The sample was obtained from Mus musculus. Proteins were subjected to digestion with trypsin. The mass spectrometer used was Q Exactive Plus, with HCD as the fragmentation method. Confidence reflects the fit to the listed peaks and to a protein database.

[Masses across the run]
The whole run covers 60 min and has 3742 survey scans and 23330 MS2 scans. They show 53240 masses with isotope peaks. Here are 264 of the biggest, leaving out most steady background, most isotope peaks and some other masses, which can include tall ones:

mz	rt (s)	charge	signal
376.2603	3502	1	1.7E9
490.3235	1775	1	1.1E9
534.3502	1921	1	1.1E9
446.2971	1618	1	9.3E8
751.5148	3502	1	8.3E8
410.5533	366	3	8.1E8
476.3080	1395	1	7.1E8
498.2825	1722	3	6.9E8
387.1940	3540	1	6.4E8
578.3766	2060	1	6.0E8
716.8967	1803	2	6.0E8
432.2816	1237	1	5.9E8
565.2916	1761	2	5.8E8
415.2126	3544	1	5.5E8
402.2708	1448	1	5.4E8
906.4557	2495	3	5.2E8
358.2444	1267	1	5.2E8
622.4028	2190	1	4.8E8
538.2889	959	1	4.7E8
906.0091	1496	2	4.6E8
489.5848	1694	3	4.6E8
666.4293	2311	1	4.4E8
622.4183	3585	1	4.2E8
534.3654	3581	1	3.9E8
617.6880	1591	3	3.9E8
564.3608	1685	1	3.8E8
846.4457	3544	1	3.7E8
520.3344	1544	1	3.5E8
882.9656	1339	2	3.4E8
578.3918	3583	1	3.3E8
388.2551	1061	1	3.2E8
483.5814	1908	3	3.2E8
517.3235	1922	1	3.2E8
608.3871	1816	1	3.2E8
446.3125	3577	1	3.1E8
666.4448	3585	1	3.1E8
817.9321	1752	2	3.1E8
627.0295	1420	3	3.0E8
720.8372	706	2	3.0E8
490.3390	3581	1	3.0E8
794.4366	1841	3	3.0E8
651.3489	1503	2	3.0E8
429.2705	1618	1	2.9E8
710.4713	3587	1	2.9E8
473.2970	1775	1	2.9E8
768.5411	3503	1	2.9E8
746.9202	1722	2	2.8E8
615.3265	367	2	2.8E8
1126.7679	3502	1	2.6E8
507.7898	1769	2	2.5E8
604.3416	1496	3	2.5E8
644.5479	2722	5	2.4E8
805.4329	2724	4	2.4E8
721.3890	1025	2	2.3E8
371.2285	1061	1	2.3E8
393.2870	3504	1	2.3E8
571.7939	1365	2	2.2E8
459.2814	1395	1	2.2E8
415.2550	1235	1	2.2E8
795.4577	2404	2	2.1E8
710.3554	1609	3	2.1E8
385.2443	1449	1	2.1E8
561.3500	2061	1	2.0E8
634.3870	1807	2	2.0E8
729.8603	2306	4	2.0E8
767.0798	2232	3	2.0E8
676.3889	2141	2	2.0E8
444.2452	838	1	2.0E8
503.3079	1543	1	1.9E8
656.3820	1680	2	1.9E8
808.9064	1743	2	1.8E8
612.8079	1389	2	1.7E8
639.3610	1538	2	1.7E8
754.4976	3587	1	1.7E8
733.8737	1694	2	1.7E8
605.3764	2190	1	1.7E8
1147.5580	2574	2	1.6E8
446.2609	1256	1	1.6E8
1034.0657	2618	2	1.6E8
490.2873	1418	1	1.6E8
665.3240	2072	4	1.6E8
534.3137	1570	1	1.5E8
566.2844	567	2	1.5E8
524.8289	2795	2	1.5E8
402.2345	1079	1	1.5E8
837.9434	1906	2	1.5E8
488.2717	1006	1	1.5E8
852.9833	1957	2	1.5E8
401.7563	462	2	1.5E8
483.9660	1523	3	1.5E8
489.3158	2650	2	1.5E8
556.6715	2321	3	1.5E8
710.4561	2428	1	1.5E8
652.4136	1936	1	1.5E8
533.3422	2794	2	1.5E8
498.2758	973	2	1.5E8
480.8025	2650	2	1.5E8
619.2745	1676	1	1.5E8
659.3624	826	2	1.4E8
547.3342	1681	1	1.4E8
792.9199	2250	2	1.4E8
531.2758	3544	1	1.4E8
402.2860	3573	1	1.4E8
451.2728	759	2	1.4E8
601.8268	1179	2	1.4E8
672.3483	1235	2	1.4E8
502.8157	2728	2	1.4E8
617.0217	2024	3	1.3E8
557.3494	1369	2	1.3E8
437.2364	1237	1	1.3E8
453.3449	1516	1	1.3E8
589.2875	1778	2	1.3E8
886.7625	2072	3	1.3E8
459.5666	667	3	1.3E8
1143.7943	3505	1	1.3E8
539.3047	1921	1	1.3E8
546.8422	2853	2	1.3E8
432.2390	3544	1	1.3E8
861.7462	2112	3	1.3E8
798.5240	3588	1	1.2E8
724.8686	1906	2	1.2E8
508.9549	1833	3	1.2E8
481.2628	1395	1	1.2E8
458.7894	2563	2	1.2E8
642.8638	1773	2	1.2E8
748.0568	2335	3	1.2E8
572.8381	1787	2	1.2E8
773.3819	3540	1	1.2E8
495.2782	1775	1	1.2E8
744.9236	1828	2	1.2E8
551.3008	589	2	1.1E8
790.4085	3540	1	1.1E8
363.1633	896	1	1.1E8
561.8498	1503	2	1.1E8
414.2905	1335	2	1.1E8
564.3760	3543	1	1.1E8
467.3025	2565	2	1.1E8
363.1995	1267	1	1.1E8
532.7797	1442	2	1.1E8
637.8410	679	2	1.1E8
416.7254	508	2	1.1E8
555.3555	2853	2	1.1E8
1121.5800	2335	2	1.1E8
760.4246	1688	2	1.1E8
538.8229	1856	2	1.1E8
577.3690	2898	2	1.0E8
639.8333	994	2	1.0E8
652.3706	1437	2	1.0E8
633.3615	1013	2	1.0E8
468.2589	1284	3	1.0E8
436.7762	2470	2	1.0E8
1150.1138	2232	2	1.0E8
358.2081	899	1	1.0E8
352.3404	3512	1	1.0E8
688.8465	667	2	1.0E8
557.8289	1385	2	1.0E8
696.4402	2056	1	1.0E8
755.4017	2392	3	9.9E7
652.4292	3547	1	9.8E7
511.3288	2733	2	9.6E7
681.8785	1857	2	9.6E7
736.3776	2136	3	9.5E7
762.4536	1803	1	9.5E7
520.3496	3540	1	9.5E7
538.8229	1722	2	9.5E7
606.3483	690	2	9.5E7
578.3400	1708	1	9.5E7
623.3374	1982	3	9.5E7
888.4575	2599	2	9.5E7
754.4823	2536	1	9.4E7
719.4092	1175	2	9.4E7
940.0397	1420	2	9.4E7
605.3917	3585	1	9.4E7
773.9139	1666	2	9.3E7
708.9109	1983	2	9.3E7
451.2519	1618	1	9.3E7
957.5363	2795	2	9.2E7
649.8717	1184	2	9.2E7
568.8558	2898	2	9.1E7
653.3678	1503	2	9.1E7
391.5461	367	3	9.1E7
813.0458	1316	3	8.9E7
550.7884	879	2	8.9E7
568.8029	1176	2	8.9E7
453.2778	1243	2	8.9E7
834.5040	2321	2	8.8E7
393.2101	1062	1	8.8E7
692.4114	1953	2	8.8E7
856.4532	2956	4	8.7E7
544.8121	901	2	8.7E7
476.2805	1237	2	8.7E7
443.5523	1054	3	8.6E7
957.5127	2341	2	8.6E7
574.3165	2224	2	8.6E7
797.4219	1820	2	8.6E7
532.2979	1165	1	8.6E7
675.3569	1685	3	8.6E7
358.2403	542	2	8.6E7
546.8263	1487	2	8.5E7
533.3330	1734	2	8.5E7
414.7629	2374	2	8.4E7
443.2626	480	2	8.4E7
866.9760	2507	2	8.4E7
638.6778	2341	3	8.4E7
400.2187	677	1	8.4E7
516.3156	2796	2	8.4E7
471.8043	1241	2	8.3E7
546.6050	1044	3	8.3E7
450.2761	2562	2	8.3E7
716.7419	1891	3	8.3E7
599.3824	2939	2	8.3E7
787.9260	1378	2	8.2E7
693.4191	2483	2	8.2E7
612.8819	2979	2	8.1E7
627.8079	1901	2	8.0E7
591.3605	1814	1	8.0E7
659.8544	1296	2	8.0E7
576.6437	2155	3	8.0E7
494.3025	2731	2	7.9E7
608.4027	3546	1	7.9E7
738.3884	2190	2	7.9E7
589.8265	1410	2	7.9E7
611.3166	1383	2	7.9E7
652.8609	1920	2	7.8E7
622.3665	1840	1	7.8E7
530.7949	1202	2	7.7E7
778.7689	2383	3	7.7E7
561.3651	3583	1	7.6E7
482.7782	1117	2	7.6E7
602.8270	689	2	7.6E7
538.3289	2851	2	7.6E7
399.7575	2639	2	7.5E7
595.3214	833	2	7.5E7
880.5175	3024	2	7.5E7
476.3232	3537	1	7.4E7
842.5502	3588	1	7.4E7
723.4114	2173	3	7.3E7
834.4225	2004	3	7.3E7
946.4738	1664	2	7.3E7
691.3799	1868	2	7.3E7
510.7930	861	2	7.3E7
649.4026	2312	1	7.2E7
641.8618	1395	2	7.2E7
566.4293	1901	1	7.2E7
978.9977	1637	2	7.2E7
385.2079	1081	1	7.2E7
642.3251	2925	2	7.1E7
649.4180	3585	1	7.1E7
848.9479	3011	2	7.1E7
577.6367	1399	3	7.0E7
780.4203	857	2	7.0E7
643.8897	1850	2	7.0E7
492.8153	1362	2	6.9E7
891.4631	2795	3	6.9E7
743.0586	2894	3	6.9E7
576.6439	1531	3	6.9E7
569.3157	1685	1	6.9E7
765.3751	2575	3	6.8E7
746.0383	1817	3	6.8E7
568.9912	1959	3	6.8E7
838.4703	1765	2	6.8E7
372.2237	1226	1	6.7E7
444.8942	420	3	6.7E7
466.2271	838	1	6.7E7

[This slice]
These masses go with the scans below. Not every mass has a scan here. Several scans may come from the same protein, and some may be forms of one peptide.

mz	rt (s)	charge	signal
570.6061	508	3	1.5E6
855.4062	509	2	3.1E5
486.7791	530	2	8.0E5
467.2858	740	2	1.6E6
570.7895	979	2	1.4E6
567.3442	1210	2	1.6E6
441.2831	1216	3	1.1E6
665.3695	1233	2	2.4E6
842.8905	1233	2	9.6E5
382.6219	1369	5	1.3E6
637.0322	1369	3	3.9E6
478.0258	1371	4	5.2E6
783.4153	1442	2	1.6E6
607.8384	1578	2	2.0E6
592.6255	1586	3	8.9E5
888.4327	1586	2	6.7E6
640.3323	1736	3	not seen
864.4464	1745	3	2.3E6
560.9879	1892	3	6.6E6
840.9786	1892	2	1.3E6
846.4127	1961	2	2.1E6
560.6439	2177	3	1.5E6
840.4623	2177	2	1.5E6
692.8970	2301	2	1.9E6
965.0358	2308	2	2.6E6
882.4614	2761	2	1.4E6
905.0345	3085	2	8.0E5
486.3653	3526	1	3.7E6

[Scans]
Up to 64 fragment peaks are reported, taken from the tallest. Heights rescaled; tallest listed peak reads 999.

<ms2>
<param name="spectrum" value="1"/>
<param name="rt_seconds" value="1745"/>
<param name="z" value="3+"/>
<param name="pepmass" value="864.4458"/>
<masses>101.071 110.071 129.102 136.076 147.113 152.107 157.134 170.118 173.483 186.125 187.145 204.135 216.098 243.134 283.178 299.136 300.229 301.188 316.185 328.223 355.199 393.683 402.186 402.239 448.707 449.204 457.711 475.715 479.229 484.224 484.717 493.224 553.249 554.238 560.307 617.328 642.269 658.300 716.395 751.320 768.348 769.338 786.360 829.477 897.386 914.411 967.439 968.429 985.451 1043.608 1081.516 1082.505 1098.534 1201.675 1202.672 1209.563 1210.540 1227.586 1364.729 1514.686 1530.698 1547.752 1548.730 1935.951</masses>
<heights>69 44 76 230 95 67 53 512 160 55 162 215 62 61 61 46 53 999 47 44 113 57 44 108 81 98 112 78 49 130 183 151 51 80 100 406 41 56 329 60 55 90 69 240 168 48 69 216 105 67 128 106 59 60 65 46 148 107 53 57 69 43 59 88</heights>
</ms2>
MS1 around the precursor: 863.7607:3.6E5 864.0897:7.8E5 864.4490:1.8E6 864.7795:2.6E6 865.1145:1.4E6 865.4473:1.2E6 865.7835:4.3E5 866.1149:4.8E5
Assigned peaks:
147.113: y1
204.135: y2
301.188: y3
402.239: y4
560.307: y6
617.328: y7
716.395: y8
829.477: y9
1043.608: y10
1201.675: y12
1364.729: y13
658.300: b6
786.360: b7
393.683: b7++
914.411: b8
457.711: b8++
985.451: b9
493.224: b9++
1098.534: b10
1227.586: b11
1548.730: b14
129.102: y1-H2O
186.125: y2-H2O
283.178: y3-H2O
553.249: b5-H2O
554.238: b5-NH3
768.348: b7-H2O
769.338: b7-NH3
897.386: b8-NH3
448.707: b8-H2O++
449.204: b8-NH3++
967.439: b9-H2O
968.429: b9-NH3
484.224: b9-H2O++
484.717: b9-NH3++
1081.516: b10-NH3
1209.563: b11-H2O
1210.540: b11-NH3
1530.698: b14-H2O
101.071: a1
216.098: int. SQ
243.134: int. LE
300.229: int. K[hydroxyisobutyryl]L-CO
316.185: int. TK[hydroxyisobutyryl]
328.223: int. K[hydroxyisobutyryl]L
110.071: imm(H)
136.076: imm(Y)
1202.672: y12 isotope
Candidates, best first:
1. QGTFHSQQALEYGTK[hydroxyisobutyryl]LVGGTTPGK 90%
Protein: Succinate--CoA ligase [ADP/GDP-forming] subunit alpha, mitochondrial (Suclg1, Q9WUM5)

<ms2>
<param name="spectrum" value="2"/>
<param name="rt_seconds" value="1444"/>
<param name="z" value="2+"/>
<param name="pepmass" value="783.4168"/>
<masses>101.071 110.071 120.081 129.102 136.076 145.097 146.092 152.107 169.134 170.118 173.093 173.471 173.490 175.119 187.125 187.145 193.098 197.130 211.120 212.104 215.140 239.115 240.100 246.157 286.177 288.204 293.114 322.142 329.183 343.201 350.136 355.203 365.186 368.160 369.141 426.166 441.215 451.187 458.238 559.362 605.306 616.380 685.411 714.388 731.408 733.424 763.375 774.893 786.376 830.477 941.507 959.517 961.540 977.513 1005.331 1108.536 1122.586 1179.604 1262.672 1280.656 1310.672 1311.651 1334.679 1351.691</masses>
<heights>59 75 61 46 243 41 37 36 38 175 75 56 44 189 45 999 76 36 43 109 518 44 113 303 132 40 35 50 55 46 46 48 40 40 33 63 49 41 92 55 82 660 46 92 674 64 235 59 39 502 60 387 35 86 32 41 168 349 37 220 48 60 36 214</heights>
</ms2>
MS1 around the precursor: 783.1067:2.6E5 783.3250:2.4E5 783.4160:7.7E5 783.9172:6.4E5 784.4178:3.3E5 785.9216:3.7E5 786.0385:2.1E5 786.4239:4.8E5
Assigned peaks:
175.119: y1
288.204: y2
559.362: y4
616.380: y5
731.408: y6
830.477: y7
959.517: y8
1122.586: y9
1179.604: y10
1280.656: y11
1351.691: y12
215.140: b2
286.177: b3
714.388: y6-NH3
941.507: y8-H2O
197.130: b2-H2O
187.145: a2
145.097: int. AT-CO
173.093: int. AT
293.114: int. YE
322.142: int. TGY
329.183: int. GGK[hydroxyisobutyryl]
343.201: int. LATG
350.136: int. GYE
451.187: int. TGYE
136.076: imm(Y)
Candidates, best first:
1. TLATGYEVDGGK[hydroxyisobutyryl]LR 90%
Protein: DmX-like protein 2 (Dmxl2, Q8BPN8)

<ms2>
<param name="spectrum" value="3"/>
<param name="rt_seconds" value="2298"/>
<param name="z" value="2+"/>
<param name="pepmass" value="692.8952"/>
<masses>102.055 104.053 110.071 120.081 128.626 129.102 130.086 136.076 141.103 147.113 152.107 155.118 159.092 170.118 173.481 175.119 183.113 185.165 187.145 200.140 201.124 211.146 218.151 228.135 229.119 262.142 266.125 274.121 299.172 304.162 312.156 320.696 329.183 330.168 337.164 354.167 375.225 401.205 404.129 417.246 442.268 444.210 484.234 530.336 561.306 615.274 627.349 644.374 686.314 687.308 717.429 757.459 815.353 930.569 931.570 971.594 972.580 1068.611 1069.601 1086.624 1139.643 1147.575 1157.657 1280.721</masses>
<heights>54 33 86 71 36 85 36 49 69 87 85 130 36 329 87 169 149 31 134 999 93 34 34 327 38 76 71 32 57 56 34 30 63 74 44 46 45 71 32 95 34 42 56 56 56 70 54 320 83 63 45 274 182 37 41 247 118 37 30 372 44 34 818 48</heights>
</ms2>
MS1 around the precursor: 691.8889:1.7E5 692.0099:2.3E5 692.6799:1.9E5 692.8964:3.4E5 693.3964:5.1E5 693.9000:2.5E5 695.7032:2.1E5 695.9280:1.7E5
Assigned peaks:
175.119: y1
304.162: y2
417.246: y3
530.336: y4
644.374: y5
757.459: y6
971.594: y7
1086.624: y8
1157.657: y9
228.135: b2
299.172: b3
627.349: y5-NH3
1068.611: y8-H2O
1069.601: y8-NH3
1139.643: y9-H2O
200.140: a2
330.168: int. DK[hydroxyisobutyryl]
401.205: int. ADK[hydroxyisobutyryl]
442.268: int. K[hydroxyisobutyryl]IN
102.055: imm(E)
Candidates, best first:
1. NIADK[hydroxyisobutyryl]INLIER 90%
Protein: DmX-like protein 2 (Dmxl2, Q8BPN8)

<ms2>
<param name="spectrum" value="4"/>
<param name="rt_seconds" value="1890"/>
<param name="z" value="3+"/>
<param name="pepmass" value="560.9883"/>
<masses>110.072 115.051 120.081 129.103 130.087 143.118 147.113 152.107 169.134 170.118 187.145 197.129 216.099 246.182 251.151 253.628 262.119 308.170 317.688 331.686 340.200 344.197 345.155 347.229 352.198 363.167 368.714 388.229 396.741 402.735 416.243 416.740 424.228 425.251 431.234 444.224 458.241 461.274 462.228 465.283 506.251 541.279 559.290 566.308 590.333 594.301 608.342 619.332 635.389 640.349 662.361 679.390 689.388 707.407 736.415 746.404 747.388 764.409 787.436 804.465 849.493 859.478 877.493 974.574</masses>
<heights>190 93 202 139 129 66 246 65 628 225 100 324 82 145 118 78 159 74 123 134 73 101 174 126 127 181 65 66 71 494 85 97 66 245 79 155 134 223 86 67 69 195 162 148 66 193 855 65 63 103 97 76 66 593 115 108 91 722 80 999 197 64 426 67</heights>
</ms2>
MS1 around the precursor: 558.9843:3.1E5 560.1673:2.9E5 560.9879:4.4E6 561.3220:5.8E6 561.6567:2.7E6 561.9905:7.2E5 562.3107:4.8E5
Assigned peaks:
147.113: y1
246.182: y2
347.229: y3
461.274: y4
608.342: y5
707.407: y6
804.465: y7
402.735: y7++
974.574: y9
115.051: b2
594.301: b5
764.409: b7
877.493: b8
129.103: y1-H2O
130.087: y1-NH3
590.333: y5-H2O
787.436: y7-NH3
746.404: b7-H2O
747.388: b7-NH3
859.478: b8-H2O
566.308: a5
736.415: a7
849.493: a8
169.134: int. PV-CO
197.129: int. PV
216.099: int. NT
251.151: int. HL
262.119: int. FN
344.197: int. PVF
345.155: int. FNT-H2O
352.198: int. K[hydroxyisobutyryl]H
363.167: int. FNT
458.241: int. PVFN
465.283: int. K[hydroxyisobutyryl]HL
559.290: int. PVFNT
110.072: imm(H)
120.081: imm(F)
Candidates, best first:
1. GGQK[hydroxyisobutyryl]HLGLPVFNTVK 90%
Protein: Succinate--CoA ligase [ADP/GDP-forming] subunit alpha, mitochondrial (Suclg1, Q9WUM5)

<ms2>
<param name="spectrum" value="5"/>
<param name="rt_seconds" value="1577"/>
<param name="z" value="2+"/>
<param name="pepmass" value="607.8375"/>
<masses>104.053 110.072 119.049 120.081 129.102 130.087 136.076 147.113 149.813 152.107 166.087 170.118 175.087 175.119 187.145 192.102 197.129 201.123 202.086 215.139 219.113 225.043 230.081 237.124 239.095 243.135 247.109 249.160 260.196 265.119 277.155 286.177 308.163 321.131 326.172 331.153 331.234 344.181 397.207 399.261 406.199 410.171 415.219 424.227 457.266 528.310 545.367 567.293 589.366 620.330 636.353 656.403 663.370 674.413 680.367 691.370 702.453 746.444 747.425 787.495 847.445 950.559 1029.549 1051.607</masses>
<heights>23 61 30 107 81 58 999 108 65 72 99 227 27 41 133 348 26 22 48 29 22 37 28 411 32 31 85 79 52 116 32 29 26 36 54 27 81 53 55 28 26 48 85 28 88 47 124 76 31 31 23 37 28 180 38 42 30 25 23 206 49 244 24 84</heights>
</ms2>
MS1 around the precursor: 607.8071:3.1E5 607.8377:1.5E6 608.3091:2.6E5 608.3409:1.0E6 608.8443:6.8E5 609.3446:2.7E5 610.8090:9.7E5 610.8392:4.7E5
Assigned peaks:
147.113: y1
260.196: y2
331.234: y3
545.367: y4
674.413: y5
787.495: y6
950.559: y7
1051.607: y8
265.119: b2
129.102: y1-H2O
130.087: y1-NH3
656.403: y5-H2O
247.109: b2-H2O
410.171: b3-H2O
237.124: a2
215.139: int. LE-CO
243.135: int. LE
249.160: int. YL-CO
277.155: int. YL
286.177: int. K[hydroxyisobutyryl]A
326.172: int. EK[hydroxyisobutyryl]-H2O
344.181: int. EK[hydroxyisobutyryl]
397.207: int. EK[hydroxyisobutyryl]A-H2O
399.261: int. K[hydroxyisobutyryl]AI
406.199: int. YLE
415.219: int. EK[hydroxyisobutyryl]A
457.266: int. LEK[hydroxyisobutyryl]
620.330: int. YLEK[hydroxyisobutyryl]
136.076: imm(Y)
Candidates, best first:
1. YTYLEK[hydroxyisobutyryl]AIK 90%
Protein: Ubiquitin carboxyl-terminal hydrolase 7 (Usp7, Q6A4J8)

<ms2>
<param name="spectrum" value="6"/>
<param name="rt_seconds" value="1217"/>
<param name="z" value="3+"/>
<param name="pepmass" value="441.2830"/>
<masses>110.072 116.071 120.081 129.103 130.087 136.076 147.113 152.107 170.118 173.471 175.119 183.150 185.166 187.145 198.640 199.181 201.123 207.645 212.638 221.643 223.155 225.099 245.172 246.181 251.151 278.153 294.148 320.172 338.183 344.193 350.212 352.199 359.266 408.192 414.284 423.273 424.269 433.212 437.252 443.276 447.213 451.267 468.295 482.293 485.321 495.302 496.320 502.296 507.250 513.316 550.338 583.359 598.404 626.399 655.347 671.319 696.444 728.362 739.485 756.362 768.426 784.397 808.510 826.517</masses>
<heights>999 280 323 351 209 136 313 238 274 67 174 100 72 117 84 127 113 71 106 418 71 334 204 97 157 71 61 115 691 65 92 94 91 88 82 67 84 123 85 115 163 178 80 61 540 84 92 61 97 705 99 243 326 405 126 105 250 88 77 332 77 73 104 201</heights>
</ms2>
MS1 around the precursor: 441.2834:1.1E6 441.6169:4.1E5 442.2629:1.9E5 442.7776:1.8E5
Assigned peaks:
147.113: y1
246.181: y2
359.266: y3
583.359: y5
696.444: y6
221.643: b3++
513.316: b4
626.399: b5
739.485: b6
826.517: b7
482.293: b8++
129.103: y1-H2O
130.087: y1-NH3
424.269: b3-H2O
212.638: b3-H2O++
495.302: b4-H2O
808.510: b7-H2O
414.284: a3
485.321: a4
598.404: a5
320.172: int. LSH-H2O
338.183: int. LSH
437.252: int. SHLV
451.267: int. ILSH
110.072: imm(H)
Candidates, best first:
1. RAK[hydroxyisobutyryl]AILSHLVK 90%
Protein: DmX-like protein 2 (Dmxl2, Q8BPN8) (or a close relative)

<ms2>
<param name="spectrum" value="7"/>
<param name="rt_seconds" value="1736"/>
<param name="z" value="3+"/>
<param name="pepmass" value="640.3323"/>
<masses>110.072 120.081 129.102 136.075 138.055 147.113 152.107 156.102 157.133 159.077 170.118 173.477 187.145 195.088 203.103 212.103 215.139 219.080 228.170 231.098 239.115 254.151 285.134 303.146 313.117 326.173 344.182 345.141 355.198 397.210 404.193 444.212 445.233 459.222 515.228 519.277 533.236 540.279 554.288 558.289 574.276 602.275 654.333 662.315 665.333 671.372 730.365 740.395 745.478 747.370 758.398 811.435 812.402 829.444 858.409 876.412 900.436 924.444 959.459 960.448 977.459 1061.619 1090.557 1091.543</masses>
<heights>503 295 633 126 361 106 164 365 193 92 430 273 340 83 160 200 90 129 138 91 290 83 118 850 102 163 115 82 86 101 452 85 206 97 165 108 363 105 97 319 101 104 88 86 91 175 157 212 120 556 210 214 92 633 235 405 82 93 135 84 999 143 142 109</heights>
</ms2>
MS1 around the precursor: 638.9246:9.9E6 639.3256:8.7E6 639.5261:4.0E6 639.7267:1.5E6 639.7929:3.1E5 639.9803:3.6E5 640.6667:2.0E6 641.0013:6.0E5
Assigned peaks:
303.146: y2
404.193: y3
533.236: y4
747.370: y5
876.412: y6
977.459: y7
228.170: b2
558.289: b6
671.372: b7
829.444: b9
285.134: y2-H2O
515.228: y4-H2O
858.409: y6-H2O
540.279: b6-H2O
740.395: b8-H2O
811.435: b9-H2O
159.077: int. GT
187.145: int. TI-CO
203.103: int. TE-CO
215.139: int. TI
231.098: int. TE
239.115: int. TH
326.173: int. EK[hydroxyisobutyryl]-H2O
344.182: int. EK[hydroxyisobutyryl]
445.233: int. TEK[hydroxyisobutyryl]
574.276: int. TEK[hydroxyisobutyryl]E
110.072: imm(H)
120.081: imm(F)
Candidates, best first:
1. VKGDGTISAITEK[hydroxyisobutyryl]ETHF 90%
Protein: Sodium- and chloride-dependent GABA transporter 3 (Slc6a11, P31650)

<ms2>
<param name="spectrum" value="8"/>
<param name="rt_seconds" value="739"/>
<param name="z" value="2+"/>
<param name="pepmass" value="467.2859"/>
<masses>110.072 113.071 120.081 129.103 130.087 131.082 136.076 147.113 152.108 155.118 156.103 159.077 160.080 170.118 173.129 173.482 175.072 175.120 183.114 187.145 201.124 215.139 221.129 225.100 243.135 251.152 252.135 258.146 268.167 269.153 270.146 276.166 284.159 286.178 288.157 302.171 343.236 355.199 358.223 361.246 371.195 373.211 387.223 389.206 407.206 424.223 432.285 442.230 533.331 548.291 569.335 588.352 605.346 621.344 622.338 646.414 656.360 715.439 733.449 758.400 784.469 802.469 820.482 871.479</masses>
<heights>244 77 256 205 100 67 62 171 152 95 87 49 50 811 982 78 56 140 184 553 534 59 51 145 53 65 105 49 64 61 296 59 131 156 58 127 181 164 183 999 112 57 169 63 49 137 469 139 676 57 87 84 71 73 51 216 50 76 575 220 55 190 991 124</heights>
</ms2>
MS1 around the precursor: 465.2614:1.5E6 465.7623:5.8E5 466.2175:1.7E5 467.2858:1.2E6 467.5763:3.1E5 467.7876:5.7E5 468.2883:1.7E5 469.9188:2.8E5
Assigned peaks:
147.113: y1
361.246: y2
432.285: y3
533.331: y4
646.414: y5
733.449: y6
820.482: y7
201.124: b2
288.157: b3
129.103: y1-H2O
130.087: y1-NH3
343.236: y2-H2O
715.439: y6-H2O
358.223: y6-H2O++
802.469: y7-H2O
183.114: b2-H2O
270.146: b3-H2O
173.129: a2
175.072: int. SS
187.145: int. LT-CO
215.139: int. LT
286.178: int. AK[hydroxyisobutyryl]
302.171: int. SLT
373.211: int. SLTA
387.223: int. TAK[hydroxyisobutyryl]
389.206: int. SSLT
Candidates, best first:
1. ISSLTAK[hydroxyisobutyryl]K 90%
Protein: DmX-like protein 2 (Dmxl2, Q8BPN8)

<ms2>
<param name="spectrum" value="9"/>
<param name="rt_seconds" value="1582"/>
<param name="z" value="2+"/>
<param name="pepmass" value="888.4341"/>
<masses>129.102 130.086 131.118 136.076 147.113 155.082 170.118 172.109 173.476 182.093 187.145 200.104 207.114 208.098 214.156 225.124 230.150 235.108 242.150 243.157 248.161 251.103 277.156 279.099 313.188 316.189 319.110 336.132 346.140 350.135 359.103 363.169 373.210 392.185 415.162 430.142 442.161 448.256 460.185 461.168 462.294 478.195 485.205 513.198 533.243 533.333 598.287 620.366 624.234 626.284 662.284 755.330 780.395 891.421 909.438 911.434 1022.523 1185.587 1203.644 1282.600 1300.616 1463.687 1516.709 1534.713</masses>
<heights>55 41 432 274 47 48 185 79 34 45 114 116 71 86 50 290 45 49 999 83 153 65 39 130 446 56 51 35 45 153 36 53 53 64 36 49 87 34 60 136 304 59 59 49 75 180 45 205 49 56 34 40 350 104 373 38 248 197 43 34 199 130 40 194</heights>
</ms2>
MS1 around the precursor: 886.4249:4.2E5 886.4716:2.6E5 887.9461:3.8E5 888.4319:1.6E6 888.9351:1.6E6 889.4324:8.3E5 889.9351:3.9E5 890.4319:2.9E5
Assigned peaks:
147.113: y1
248.161: y2
462.294: y3
533.333: y4
620.366: y5
780.395: y6
909.438: y7
1022.523: y8
1185.587: y9
1300.616: y10
1463.687: y11
1534.713: y12
242.150: b2
313.188: b3
129.102: y1-H2O
130.086: y1-NH3
230.150: y2-H2O
891.421: y7-H2O
1282.600: y10-H2O
1516.709: y12-H2O
225.124: b2-NH3
214.156: a2
172.109: int. QA-CO
200.104: int. QA
207.114: int. AY-CO
235.108: int. AY
251.103: int. YD-CO
277.156: int. YL
279.099: int. YD
316.189: int. K[hydroxyisobutyryl]T
319.110: int. C[Carbamidomethyl]SA
350.135: int. AYD
363.169: int. QAY
373.210: int. SAK[hydroxyisobutyryl]
392.185: int. DYL
442.161: int. YDY
478.195: int. QAYD
513.198: int. AYDY
533.243: int. C[Carbamidomethyl]SAK[hydroxyisobutyryl]
136.076: imm(Y)
243.157: b2 isotope
Candidates, best first:
1. IQAYDYLEC[Carbamidomethyl]SAK[hydroxyisobutyryl]TK 90%
Protein: Rho-related GTP-binding protein RhoB (Rhob, P62746)

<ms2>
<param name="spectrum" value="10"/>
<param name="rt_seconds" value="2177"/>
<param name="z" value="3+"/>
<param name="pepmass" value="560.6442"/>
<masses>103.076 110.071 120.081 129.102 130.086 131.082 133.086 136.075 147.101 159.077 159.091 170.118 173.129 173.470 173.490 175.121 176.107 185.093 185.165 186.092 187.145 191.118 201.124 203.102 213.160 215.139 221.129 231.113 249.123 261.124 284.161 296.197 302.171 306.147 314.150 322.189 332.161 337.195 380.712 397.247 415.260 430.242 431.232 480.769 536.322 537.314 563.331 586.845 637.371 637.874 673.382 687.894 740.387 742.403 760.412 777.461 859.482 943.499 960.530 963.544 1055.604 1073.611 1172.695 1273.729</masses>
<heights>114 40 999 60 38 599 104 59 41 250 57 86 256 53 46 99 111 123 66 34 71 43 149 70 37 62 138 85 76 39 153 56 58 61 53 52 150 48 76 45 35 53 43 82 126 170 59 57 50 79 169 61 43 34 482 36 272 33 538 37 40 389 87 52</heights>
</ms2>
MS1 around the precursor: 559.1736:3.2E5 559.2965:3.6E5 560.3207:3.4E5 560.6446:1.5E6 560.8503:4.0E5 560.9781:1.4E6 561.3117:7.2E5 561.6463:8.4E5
Assigned peaks:
175.121: y1
322.189: y2
536.322: y3
673.382: y4
337.195: y4++
760.412: y5
380.712: y5++
859.482: y6
430.242: y6++
960.530: y7
480.769: y7++
1073.611: y8
537.314: y8++
1172.695: y9
586.845: y9++
1273.729: y10
637.371: y10++
687.894: y11++
159.077: b2
306.147: b3
742.403: y5-H2O
943.499: y7-NH3
1055.604: y8-H2O
131.082: a2
173.129: int. TV-CO
185.093: int. TT-H2O
185.165: int. VL-CO
187.145: int. LT-CO
201.124: int. TV
203.102: int. TT
213.160: int. VL
215.139: int. LT
221.129: int. FT-CO
231.113: int. FT-H2O
249.123: int. FT
284.161: int. TTV-H2O
302.171: int. TTV
415.260: int. TTVL
110.071: imm(H)
120.081: imm(F)
Candidates, best first:
1. SAFTTVLTVSHK[hydroxyisobutyryl]FR 90%
Protein: DmX-like protein 2 (Dmxl2, Q8BPN8)

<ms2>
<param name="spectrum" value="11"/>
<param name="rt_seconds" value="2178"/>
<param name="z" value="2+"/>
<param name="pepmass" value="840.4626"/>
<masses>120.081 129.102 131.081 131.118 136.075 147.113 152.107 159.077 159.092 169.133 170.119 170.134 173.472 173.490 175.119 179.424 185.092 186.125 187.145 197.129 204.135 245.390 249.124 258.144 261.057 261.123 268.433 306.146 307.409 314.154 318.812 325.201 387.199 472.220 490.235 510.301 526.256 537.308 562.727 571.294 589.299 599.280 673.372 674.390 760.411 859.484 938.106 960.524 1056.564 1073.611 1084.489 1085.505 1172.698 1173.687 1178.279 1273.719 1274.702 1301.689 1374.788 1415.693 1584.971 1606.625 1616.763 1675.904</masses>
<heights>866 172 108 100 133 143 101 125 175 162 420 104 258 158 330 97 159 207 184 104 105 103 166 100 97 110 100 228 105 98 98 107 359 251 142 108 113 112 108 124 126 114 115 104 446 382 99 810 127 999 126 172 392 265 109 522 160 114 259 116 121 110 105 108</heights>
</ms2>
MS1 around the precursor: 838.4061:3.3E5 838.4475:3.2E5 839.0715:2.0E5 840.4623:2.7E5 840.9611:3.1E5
Same neutral mass as scan 10, at another charge and at about the same time. Shared peaks include scan 10's y4, y5, y6, y7, y8, y8++, y9 and y10.
Assigned peaks:
175.119: y1
673.372: y4
760.411: y5
859.484: y6
960.524: y7
1073.611: y8
537.308: y8++
1172.698: y9
1273.719: y10
1374.788: y11
159.077: b2
306.146: b3
490.235: b5-H2O
589.299: b6-H2O
131.081: a2
249.124: int. FT
120.081: imm(F)
Candidates, best first:
1. SAFTTVLTVSHK[hydroxyisobutyryl]FR 90%
Protein: DmX-like protein 2 (Dmxl2, Q8BPN8)

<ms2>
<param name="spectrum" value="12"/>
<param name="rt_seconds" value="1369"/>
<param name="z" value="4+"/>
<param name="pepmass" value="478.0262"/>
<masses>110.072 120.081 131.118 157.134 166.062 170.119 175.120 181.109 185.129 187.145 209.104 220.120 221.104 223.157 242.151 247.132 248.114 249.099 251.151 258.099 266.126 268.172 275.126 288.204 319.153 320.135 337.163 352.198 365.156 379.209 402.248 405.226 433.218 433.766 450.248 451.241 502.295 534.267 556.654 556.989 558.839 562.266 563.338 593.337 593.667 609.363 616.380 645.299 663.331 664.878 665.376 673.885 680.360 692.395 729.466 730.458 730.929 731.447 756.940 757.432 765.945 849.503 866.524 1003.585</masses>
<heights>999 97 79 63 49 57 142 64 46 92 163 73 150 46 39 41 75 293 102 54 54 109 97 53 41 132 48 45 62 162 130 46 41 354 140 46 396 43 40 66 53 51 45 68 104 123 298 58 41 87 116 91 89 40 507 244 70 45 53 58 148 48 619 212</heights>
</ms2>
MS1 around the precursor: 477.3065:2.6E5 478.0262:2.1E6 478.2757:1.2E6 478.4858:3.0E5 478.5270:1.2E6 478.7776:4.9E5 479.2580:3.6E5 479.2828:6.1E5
Assigned peaks:
175.120: y1
288.204: y2
402.248: y3
616.380: y4
729.466: y5
866.524: y6
433.766: y6++
1003.585: y7
502.295: y7++
558.839: y8++
609.363: y9++
673.885: y10++
765.945: y12++
556.654: y13+++
242.151: b2
379.209: b3
450.248: b4
563.338: b5
849.503: y6-NH3
664.878: y10-H2O++
665.376: y10-NH3++
756.940: y12-H2O++
757.432: y12-NH3++
433.218: b4-NH3
157.134: int. AL-CO
181.109: int. HA-CO
185.129: int. AL
209.104: int. HA
223.157: int. IH-CO
247.132: int. HH-CO
251.151: int. IH
266.126: int. QH
275.126: int. HH
337.163: int. QHA
352.198: int. TIH
110.072: imm(H)
556.989: y13+++ isotope
Candidates, best first:
1. IQHALETIHHLK[hydroxyisobutyryl]NLR 90%
Protein: DmX-like protein 2 (Dmxl2, Q8BPN8)

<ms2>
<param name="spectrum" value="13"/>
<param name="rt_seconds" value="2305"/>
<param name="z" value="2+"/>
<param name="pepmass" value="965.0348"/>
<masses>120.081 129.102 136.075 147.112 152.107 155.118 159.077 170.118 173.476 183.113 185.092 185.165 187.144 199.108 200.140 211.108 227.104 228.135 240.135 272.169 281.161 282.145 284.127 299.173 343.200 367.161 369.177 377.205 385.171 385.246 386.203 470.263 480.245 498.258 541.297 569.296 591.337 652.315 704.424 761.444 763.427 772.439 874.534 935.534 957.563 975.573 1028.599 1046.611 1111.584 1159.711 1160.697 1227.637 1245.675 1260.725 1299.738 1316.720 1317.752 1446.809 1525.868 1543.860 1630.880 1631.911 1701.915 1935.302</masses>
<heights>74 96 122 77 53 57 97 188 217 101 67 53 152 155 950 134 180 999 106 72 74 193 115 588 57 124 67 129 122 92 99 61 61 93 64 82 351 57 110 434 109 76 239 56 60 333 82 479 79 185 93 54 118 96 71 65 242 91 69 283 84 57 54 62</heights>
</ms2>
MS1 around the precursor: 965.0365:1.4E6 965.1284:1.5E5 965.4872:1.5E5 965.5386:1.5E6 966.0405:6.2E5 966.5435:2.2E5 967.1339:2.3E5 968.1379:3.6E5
Assigned peaks:
147.112: y1
377.205: y3
591.337: y4
704.424: y5
761.444: y6
874.534: y7
975.573: y8
1046.611: y9
1159.711: y10
1260.725: y11
1317.752: y12
1446.809: y13
1543.860: y14
772.439: y14++
1630.880: y15
1701.915: y16
228.135: b2
299.173: b3
386.203: b4
129.102: y1-H2O
957.563: y8-H2O
1028.599: y9-H2O
1299.738: y12-H2O
1525.868: y14-H2O
763.427: y14-H2O++
211.108: b2-NH3
281.161: b3-H2O
282.145: b3-NH3
369.177: b4-NH3
200.140: a2
159.077: int. AS
185.092: int. SP
199.108: int. PE-CO
227.104: int. PE
284.127: int. PEG
343.200: int. GTLA
385.171: int. ASPE
385.246: int. GLK[hydroxyisobutyryl]
498.258: int. PEGTL
569.296: int. PEGTLA
Candidates, best first:
1. NLASPEGTLATLGLK[hydroxyisobutyryl]TEK 90%
Protein: DmX-like protein 2 (Dmxl2, Q8BPN8)

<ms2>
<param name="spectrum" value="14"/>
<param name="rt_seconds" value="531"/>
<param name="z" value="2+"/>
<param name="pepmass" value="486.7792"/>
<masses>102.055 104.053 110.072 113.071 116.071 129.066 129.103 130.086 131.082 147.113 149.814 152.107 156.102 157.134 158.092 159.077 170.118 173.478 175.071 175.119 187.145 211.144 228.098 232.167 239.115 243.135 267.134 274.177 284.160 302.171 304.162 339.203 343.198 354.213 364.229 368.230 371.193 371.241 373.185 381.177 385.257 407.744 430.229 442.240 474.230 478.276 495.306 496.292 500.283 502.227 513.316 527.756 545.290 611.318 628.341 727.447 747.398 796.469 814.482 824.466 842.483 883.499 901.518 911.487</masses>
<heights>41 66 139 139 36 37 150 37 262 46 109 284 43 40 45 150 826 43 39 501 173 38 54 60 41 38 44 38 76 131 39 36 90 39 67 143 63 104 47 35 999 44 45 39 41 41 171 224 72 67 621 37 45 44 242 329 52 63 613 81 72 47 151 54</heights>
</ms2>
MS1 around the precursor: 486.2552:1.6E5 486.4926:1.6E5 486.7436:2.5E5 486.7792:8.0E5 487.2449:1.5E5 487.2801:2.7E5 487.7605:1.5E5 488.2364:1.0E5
Assigned peaks:
175.119: y1
385.257: y3
513.316: y4
727.447: y5
364.229: y5++
814.482: y6
407.744: y6++
901.518: y7
159.077: b2
158.092: y1-NH3
368.230: y3-NH3
495.306: y4-H2O
496.292: y4-NH3
796.469: y6-H2O
883.499: y7-H2O
228.098: b3-H2O
131.082: a2
175.071: int. SS
211.144: int. PL
274.177: int. SK[hydroxyisobutyryl]-CO
284.160: int. SK[hydroxyisobutyryl]-H2O
302.171: int. SK[hydroxyisobutyryl]
339.203: int. QPL
343.198: int. K[hydroxyisobutyryl]Q
430.229: int. SK[hydroxyisobutyryl]Q
Candidates, best first:
1. ASSK[hydroxyisobutyryl]QPLR 90%
Protein: DmX-like protein 2 (Dmxl2, Q8BPN8)

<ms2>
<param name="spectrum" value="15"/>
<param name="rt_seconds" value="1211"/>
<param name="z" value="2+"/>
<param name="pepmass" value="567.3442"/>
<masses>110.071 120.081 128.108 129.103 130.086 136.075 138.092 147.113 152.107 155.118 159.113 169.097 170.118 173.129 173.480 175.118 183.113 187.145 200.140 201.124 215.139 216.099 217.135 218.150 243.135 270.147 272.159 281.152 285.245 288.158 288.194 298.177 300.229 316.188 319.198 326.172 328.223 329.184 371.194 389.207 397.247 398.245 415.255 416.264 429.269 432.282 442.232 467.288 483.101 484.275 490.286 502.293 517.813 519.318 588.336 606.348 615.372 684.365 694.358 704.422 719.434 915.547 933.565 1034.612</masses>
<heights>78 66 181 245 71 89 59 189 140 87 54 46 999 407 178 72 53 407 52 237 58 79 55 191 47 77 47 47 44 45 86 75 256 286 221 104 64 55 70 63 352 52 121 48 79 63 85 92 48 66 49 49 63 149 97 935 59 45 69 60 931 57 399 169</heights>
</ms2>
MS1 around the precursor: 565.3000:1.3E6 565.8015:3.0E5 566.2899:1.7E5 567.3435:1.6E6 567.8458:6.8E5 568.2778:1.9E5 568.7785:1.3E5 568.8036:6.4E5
Assigned peaks:
147.113: y1
218.150: y2
319.198: y3
432.282: y4
519.318: y5
606.348: y6
719.434: y7
933.565: y8
467.288: y8++
1034.612: y9
517.813: y9++
201.124: b2
415.255: b3
615.372: b5
129.103: y1-H2O
130.086: y1-NH3
200.140: y2-H2O
502.293: y5-NH3
588.336: y6-H2O
915.547: y8-H2O
183.113: b2-H2O
397.247: b3-H2O
173.129: a2
187.145: int. LT-CO
215.139: int. LT
270.147: int. ISS-H2O
288.158: int. ISS
288.194: int. TK[hydroxyisobutyryl]-CO
298.177: int. TK[hydroxyisobutyryl]-H2O
300.229: int. K[hydroxyisobutyryl]I-CO
316.188: int. TK[hydroxyisobutyryl]
328.223: int. K[hydroxyisobutyryl]I
389.207: int. SSLT
429.269: int. TK[hydroxyisobutyryl]I
Candidates, best first:
1. VTK[hydroxyisobutyryl]ISSLTAK 90%
Protein: DmX-like protein 2 (Dmxl2, Q8BPN8)

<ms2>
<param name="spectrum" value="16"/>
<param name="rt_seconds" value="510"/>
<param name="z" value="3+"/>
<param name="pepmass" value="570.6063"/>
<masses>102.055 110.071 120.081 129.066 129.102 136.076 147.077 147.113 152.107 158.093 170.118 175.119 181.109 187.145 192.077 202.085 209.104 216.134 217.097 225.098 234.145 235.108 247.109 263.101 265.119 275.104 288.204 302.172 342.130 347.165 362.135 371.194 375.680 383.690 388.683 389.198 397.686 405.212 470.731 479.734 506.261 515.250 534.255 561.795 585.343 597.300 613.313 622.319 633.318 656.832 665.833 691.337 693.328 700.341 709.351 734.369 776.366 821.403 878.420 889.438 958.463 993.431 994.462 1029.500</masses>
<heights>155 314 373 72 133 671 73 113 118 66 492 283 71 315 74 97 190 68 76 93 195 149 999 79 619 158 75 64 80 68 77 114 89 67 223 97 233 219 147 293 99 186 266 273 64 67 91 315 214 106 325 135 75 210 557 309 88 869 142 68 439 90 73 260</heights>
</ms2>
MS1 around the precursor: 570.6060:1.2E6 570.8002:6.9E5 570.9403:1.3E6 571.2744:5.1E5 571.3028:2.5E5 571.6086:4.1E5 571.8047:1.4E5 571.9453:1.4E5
Assigned peaks:
175.119: y1
405.212: y3
534.255: y4
633.318: y5
734.369: y6
821.403: y7
958.463: y8
479.734: y8++
1029.500: y9
515.250: y9++
622.319: y10++
665.833: y11++
709.351: y12++
158.093: y1-NH3
470.731: y8-H2O++
613.313: y10-H2O++
656.832: y11-H2O++
700.341: y12-H2O++
275.104: b2-H2O
362.135: b3-H2O
102.055: a1
265.119: a2
181.109: int. AH-CO
209.104: int. AH
225.098: int. HS
302.172: int. SK[hydroxyisobutyryl]
110.071: imm(H)
136.076: imm(Y)
Candidates, best first:
1. EYSSK[hydroxyisobutyryl]AHSTVETER 90%
Protein: DmX-like protein 2 (Dmxl2, Q8BPN8)

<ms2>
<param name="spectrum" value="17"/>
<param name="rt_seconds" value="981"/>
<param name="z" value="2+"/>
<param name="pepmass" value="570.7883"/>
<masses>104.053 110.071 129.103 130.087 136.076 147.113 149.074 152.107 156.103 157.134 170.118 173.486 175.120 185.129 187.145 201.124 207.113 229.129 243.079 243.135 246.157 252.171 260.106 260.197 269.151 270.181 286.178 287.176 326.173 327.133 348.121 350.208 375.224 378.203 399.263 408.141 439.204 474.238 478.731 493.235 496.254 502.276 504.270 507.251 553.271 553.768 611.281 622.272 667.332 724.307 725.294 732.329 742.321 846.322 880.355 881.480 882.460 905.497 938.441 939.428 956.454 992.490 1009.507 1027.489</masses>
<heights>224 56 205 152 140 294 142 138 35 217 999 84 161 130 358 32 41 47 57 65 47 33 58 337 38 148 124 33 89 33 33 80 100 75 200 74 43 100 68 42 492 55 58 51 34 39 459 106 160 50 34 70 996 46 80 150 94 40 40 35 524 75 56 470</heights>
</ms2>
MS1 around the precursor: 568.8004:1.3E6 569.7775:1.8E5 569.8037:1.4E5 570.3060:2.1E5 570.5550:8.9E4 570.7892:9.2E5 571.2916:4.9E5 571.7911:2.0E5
Assigned peaks:
175.120: y1
246.157: y2
496.254: y4
611.281: y5
742.321: y6
956.454: y7
478.731: y7++
1027.489: y8
185.129: b2
399.263: b3
229.129: y2-NH3
724.307: y6-H2O
725.294: y6-NH3
938.441: y7-H2O
939.428: y7-NH3
157.134: a2
286.178: int. AK[hydroxyisobutyryl]
104.053: imm(M)
136.076: imm(Y)
Candidates, best first:
1. IAK[hydroxyisobutyryl]MDSYAR 90%
Protein: Gamma-aminobutyric acid receptor subunit gamma-2 (Gabrg2, P22723)

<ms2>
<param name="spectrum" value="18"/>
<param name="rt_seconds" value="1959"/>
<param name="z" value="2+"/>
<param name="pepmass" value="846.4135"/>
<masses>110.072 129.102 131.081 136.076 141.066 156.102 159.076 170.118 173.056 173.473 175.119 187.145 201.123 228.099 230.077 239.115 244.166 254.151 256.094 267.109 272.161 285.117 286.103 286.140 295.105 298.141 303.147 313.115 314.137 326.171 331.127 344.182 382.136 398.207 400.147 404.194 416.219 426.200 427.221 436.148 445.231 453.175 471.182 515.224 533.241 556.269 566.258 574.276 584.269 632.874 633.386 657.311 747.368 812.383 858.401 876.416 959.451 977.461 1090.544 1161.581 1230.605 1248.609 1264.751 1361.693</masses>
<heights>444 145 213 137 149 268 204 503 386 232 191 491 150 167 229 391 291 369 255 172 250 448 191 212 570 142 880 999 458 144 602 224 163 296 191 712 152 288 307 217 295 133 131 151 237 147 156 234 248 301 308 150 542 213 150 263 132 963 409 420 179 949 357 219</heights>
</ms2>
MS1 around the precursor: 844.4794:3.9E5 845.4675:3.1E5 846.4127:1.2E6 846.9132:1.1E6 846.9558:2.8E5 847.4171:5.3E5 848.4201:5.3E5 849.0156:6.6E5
Relative to scan 7, this peptide measures about 227.16 Da lighter. The peaks in common include that scan's y2, y3, y4, y5, y6 and y7. Moved by the same mass: scan 7's b6 to 331.127 (b4 here).
Assigned peaks:
303.147: y2
404.194: y3
533.241: y4
747.368: y5
876.416: y6
977.461: y7
1090.544: y8
1161.581: y9
1248.609: y10
1361.693: y11
173.056: b2
230.077: b3
331.127: b4
515.224: y4-H2O
858.401: y6-H2O
959.451: y7-H2O
1230.605: y10-H2O
313.115: b4-H2O
426.200: b5-H2O
584.269: b7-H2O
131.081: int. GT-CO
141.066: int. GT-H2O
159.076: int. GT
201.123: int. IS
239.115: int. TH
254.151: int. GTI-H2O
272.161: int. GTI
326.171: int. EK[hydroxyisobutyryl]-H2O
344.182: int. EK[hydroxyisobutyryl]
427.221: int. TEK[hydroxyisobutyryl]-H2O
445.231: int. TEK[hydroxyisobutyryl]
574.276: int. TEK[hydroxyisobutyryl]E
110.072: imm(H)
Candidates, best first:
1. GDGTISAITEK[hydroxyisobutyryl]ETHF 90%
Protein: Sodium- and chloride-dependent GABA transporter 3 (Slc6a11, P31650)

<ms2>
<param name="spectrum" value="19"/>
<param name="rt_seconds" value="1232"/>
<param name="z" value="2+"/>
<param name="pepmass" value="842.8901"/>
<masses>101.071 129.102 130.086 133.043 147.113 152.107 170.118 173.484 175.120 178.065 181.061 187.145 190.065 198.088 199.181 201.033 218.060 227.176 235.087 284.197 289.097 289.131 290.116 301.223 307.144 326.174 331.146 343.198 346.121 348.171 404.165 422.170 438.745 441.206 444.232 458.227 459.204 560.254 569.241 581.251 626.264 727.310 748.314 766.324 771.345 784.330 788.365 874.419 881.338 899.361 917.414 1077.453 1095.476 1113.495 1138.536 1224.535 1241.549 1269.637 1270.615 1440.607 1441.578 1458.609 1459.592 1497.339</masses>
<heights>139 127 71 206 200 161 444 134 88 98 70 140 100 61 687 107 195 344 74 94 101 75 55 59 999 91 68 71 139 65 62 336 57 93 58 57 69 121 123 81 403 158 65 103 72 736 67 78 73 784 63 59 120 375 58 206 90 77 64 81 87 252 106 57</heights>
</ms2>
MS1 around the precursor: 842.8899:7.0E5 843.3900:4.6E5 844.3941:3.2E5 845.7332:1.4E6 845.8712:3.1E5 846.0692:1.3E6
Assigned peaks:
147.113: y1
307.144: y2
422.170: y3
569.241: y4
626.264: y5
727.310: y6
784.330: y7
899.361: y8
1113.495: y9
1241.549: y10
1458.609: y12
227.176: b2
284.197: b3
444.232: b4
129.102: y1-H2O
130.086: y1-NH3
290.116: y2-NH3
404.165: y3-H2O
766.324: y7-H2O
881.338: y8-H2O
1095.476: y9-H2O
1224.535: y10-NH3
1440.607: y12-H2O
1441.578: y12-NH3
199.181: a2
190.065: int. GC[Carbamidomethyl]-CO
218.060: int. GC[Carbamidomethyl]
289.097: int. C[Carbamidomethyl]Q
331.146: int. LGC[Carbamidomethyl]
343.198: int. QK[hydroxyisobutyryl]
346.121: int. GC[Carbamidomethyl]Q
458.227: int. QK[hydroxyisobutyryl]D
459.204: int. LGC[Carbamidomethyl]Q
560.254: int. GC[Carbamidomethyl]QK[hydroxyisobutyryl]
101.071: imm(Q)
133.043: imm(C(cam))
Candidates, best first:
1. ILGC[Carbamidomethyl]QK[hydroxyisobutyryl]DGTGFDC[Carbamidomethyl]K 90%
Protein: DmX-like protein 2 (Dmxl2, Q8BPN8)

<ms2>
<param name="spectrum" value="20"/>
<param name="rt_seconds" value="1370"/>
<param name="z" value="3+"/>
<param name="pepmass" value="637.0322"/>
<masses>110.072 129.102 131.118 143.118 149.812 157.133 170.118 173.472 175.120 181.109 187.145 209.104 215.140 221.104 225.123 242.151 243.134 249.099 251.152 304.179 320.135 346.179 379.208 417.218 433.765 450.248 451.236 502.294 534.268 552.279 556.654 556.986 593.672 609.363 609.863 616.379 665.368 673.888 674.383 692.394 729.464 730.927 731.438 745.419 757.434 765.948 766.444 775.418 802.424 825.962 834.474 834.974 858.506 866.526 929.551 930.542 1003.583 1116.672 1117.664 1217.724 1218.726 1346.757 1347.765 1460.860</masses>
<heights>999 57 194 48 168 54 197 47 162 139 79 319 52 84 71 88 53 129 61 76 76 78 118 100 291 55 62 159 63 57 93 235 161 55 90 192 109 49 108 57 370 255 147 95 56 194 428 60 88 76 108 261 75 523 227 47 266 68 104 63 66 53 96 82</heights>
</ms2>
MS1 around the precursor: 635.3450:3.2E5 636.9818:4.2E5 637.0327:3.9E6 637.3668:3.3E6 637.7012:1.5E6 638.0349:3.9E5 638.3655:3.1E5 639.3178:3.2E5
Same neutral mass as scan 12, at another charge and at about the same time. The peaks in common include scan 12's y6, y6++, y7, y7++, y9++, y10++, y12++ and y13+++.
Assigned peaks:
175.120: y1
616.379: y4
729.464: y5
866.526: y6
433.765: y6++
1003.583: y7
502.294: y7++
1116.672: y8
1217.724: y9
609.363: y9++
1346.757: y10
673.888: y10++
765.948: y12++
834.474: y13++
556.654: y13+++
242.151: b2
379.208: b3
450.248: b4
665.368: y10-NH3++
757.434: y12-NH3++
825.962: y13-NH3++
225.123: b2-NH3
775.418: b7-H2O
745.419: b12-H2O++
181.109: int. HA-CO
187.145: int. TI-CO
209.104: int. HA
215.140: int. TI
243.134: int. LE
251.152: int. IH
110.072: imm(H)
1218.726: y9 isotope
Candidates, best first:
1. IQHALETIHHLK[hydroxyisobutyryl]NLR 90%
Protein: DmX-like protein 2 (Dmxl2, Q8BPN8)

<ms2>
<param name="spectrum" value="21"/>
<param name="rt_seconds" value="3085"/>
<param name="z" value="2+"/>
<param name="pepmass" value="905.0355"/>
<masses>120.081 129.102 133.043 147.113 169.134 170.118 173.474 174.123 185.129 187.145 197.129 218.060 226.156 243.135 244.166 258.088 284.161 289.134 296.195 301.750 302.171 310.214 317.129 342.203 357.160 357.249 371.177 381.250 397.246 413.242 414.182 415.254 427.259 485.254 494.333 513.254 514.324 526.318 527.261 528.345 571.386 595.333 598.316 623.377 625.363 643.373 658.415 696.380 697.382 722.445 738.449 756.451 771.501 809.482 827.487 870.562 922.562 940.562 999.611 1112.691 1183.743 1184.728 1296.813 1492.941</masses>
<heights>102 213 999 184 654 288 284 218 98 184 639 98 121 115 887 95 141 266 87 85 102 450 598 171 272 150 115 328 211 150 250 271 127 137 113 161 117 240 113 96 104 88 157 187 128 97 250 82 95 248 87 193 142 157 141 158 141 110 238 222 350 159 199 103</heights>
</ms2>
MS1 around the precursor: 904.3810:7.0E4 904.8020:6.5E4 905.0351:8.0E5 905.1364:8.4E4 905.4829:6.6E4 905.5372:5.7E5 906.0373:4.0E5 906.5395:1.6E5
Assigned peaks:
147.113: y1
244.166: y2
357.249: y3
571.386: y4
658.415: y5
771.501: y6
870.562: y7
999.611: y8
1112.691: y9
1183.743: y10
1296.813: y11
1492.941: y13
317.129: b3
414.182: b4
513.254: b5
697.382: b7
226.156: y2-H2O
738.449: y13-NH3++
129.102: a2
289.134: a3
485.254: a5
310.214: int. PVL
342.203: int. LEV
357.160: int. C[Carbamidomethyl]PV
381.250: int. PVLA
397.246: int. LSK[hydroxyisobutyryl]-H2O
413.242: int. ALEV
415.254: int. LSK[hydroxyisobutyryl]
427.259: int. LALE
494.333: int. PVLAL
514.324: int. VLSK[hydroxyisobutyryl]
528.345: int. LSK[hydroxyisobutyryl]I
623.377: int. PVLALE
133.043: imm(C(cam))
Candidates, best first:
1. VGC[Carbamidomethyl]PVLALEVLSK[hydroxyisobutyryl]IPK 90%
Protein: DmX-like protein 2 (Dmxl2, Q8BPN8)

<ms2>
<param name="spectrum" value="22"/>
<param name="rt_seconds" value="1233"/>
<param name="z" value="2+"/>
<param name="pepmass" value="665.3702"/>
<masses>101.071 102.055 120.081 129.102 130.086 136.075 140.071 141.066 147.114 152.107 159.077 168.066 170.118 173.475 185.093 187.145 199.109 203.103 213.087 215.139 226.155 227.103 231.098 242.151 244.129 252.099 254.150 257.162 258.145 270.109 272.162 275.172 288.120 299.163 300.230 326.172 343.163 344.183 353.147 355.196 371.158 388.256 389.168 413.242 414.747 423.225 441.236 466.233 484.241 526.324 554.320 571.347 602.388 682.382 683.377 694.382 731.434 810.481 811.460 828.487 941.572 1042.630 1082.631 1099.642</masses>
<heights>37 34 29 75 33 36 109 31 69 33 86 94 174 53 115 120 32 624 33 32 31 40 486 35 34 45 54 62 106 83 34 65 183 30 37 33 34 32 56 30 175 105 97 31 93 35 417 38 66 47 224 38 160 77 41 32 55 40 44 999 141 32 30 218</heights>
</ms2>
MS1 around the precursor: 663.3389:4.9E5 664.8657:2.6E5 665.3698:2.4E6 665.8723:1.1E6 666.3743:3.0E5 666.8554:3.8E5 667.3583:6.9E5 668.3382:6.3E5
Assigned peaks:
147.114: y1
275.172: y2
388.256: y3
602.388: y4
731.434: y5
828.487: y6
414.747: y6++
941.572: y7
1099.642: y9
231.098: b2
288.120: b3
389.168: b4
129.102: y1-H2O
130.086: y1-NH3
257.162: y2-H2O
258.145: y2-NH3
810.481: y6-H2O
811.460: y6-NH3
213.087: b2-H2O
270.109: b3-H2O
371.158: b4-H2O
484.241: b5-H2O
203.103: a2
141.066: int. GT-H2O
159.077: int. GT
187.145: int. TL-CO
199.109: int. PE-CO
215.139: int. TL
227.103: int. PE
242.151: int. LQ
254.150: int. GTL-H2O
272.162: int. GTL
326.172: int. EK[hydroxyisobutyryl]-H2O
344.183: int. EK[hydroxyisobutyryl]
423.225: int. PEK[hydroxyisobutyryl]-H2O
441.236: int. PEK[hydroxyisobutyryl]
554.320: int. LPEK[hydroxyisobutyryl]
682.382: int. PEK[hydroxyisobutyryl]LQ
101.071: imm(Q)
102.055: imm(E)
Candidates, best first:
1. TEGTLPEK[hydroxyisobutyryl]LQK 90%
Protein: Sodium- and chloride-dependent GABA transporter 3 (Slc6a11, P31650)

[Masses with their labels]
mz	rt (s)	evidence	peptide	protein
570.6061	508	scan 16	EYSSK[hydroxyisobutyryl]AHSTVETER	Dmxl2
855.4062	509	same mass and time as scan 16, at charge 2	EYSSK[hydroxyisobutyryl]AHSTVETER	Dmxl2
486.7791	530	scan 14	ASSK[hydroxyisobutyryl]QPLR	Dmxl2
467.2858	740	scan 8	ISSLTAK[hydroxyisobutyryl]K	Dmxl2
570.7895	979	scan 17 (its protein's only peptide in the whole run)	IAK[hydroxyisobutyryl]MDSYAR	Gabrg2 (rests on one peptide)
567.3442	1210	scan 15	VTK[hydroxyisobutyryl]ISSLTAK	Dmxl2
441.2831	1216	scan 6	RAK[hydroxyisobutyryl]AILSHLVK	Dmxl2 (or a close relative)
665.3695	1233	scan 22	TEGTLPEK[hydroxyisobutyryl]LQK	Slc6a11
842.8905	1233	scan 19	ILGC[Carbamidomethyl]QK[hydroxyisobutyryl]DGTGFDC[Carbamidomethyl]K	Dmxl2
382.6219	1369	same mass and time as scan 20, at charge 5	IQHALETIHHLK[hydroxyisobutyryl]NLR	Dmxl2
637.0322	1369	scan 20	IQHALETIHHLK[hydroxyisobutyryl]NLR	Dmxl2
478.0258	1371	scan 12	IQHALETIHHLK[hydroxyisobutyryl]NLR	Dmxl2
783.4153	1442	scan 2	TLATGYEVDGGK[hydroxyisobutyryl]LR	Dmxl2
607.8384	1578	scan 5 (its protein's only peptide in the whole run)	YTYLEK[hydroxyisobutyryl]AIK	Usp7 (rests on one peptide)
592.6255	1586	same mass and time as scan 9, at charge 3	IQAYDYLEC[Carbamidomethyl]SAK[hydroxyisobutyryl]TK	Rhob
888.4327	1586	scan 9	IQAYDYLEC[Carbamidomethyl]SAK[hydroxyisobutyryl]TK	Rhob
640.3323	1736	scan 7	VKGDGTISAITEK[hydroxyisobutyryl]ETHF	Slc6a11
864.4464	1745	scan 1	QGTFHSQQALEYGTK[hydroxyisobutyryl]LVGGTTPGK	Suclg1
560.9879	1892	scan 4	GGQK[hydroxyisobutyryl]HLGLPVFNTVK	Suclg1
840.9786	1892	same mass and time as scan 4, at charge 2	GGQK[hydroxyisobutyryl]HLGLPVFNTVK	Suclg1
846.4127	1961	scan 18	GDGTISAITEK[hydroxyisobutyryl]ETHF	Slc6a11
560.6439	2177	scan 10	SAFTTVLTVSHK[hydroxyisobutyryl]FR	Dmxl2
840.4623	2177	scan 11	SAFTTVLTVSHK[hydroxyisobutyryl]FR	Dmxl2
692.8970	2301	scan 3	NIADK[hydroxyisobutyryl]INLIER	Dmxl2
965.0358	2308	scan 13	NLASPEGTLATLGLK[hydroxyisobutyryl]TEK	Dmxl2
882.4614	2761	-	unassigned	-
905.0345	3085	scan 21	VGC[Carbamidomethyl]PVLALEVLSK[hydroxyisobutyryl]IPK	Dmxl2
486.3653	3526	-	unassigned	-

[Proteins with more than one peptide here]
- Scans 1 and 4: 2 peptides of Succinate--CoA ligase [ADP/GDP-forming] subunit alpha, mitochondrial (Suclg1, Q9WUM5). These scans cover residues 67-105 of its 346 residues.
- Scans 2, 3, 6, 8, 10, 11, 12, 13, 14, 15, 16, 19, 20 and 21: 12 peptides of DmX-like protein 2 (Dmxl2, Q8BPN8). These scans cover residues 305-319, 631-644, 700-707, 1362-1372, 1775-1788, 1853-1881, 1894-1920, 2052-2065 and 2091-2104 of its 3032 residues. 1 of the peptides could also come from a close relative.
- Scans 7, 18 and 22: 3 peptides of Sodium- and chloride-dependent GABA transporter 3 (Slc6a11, P31650). These scans cover residues 571-581 and 611-627 of its 627 residues.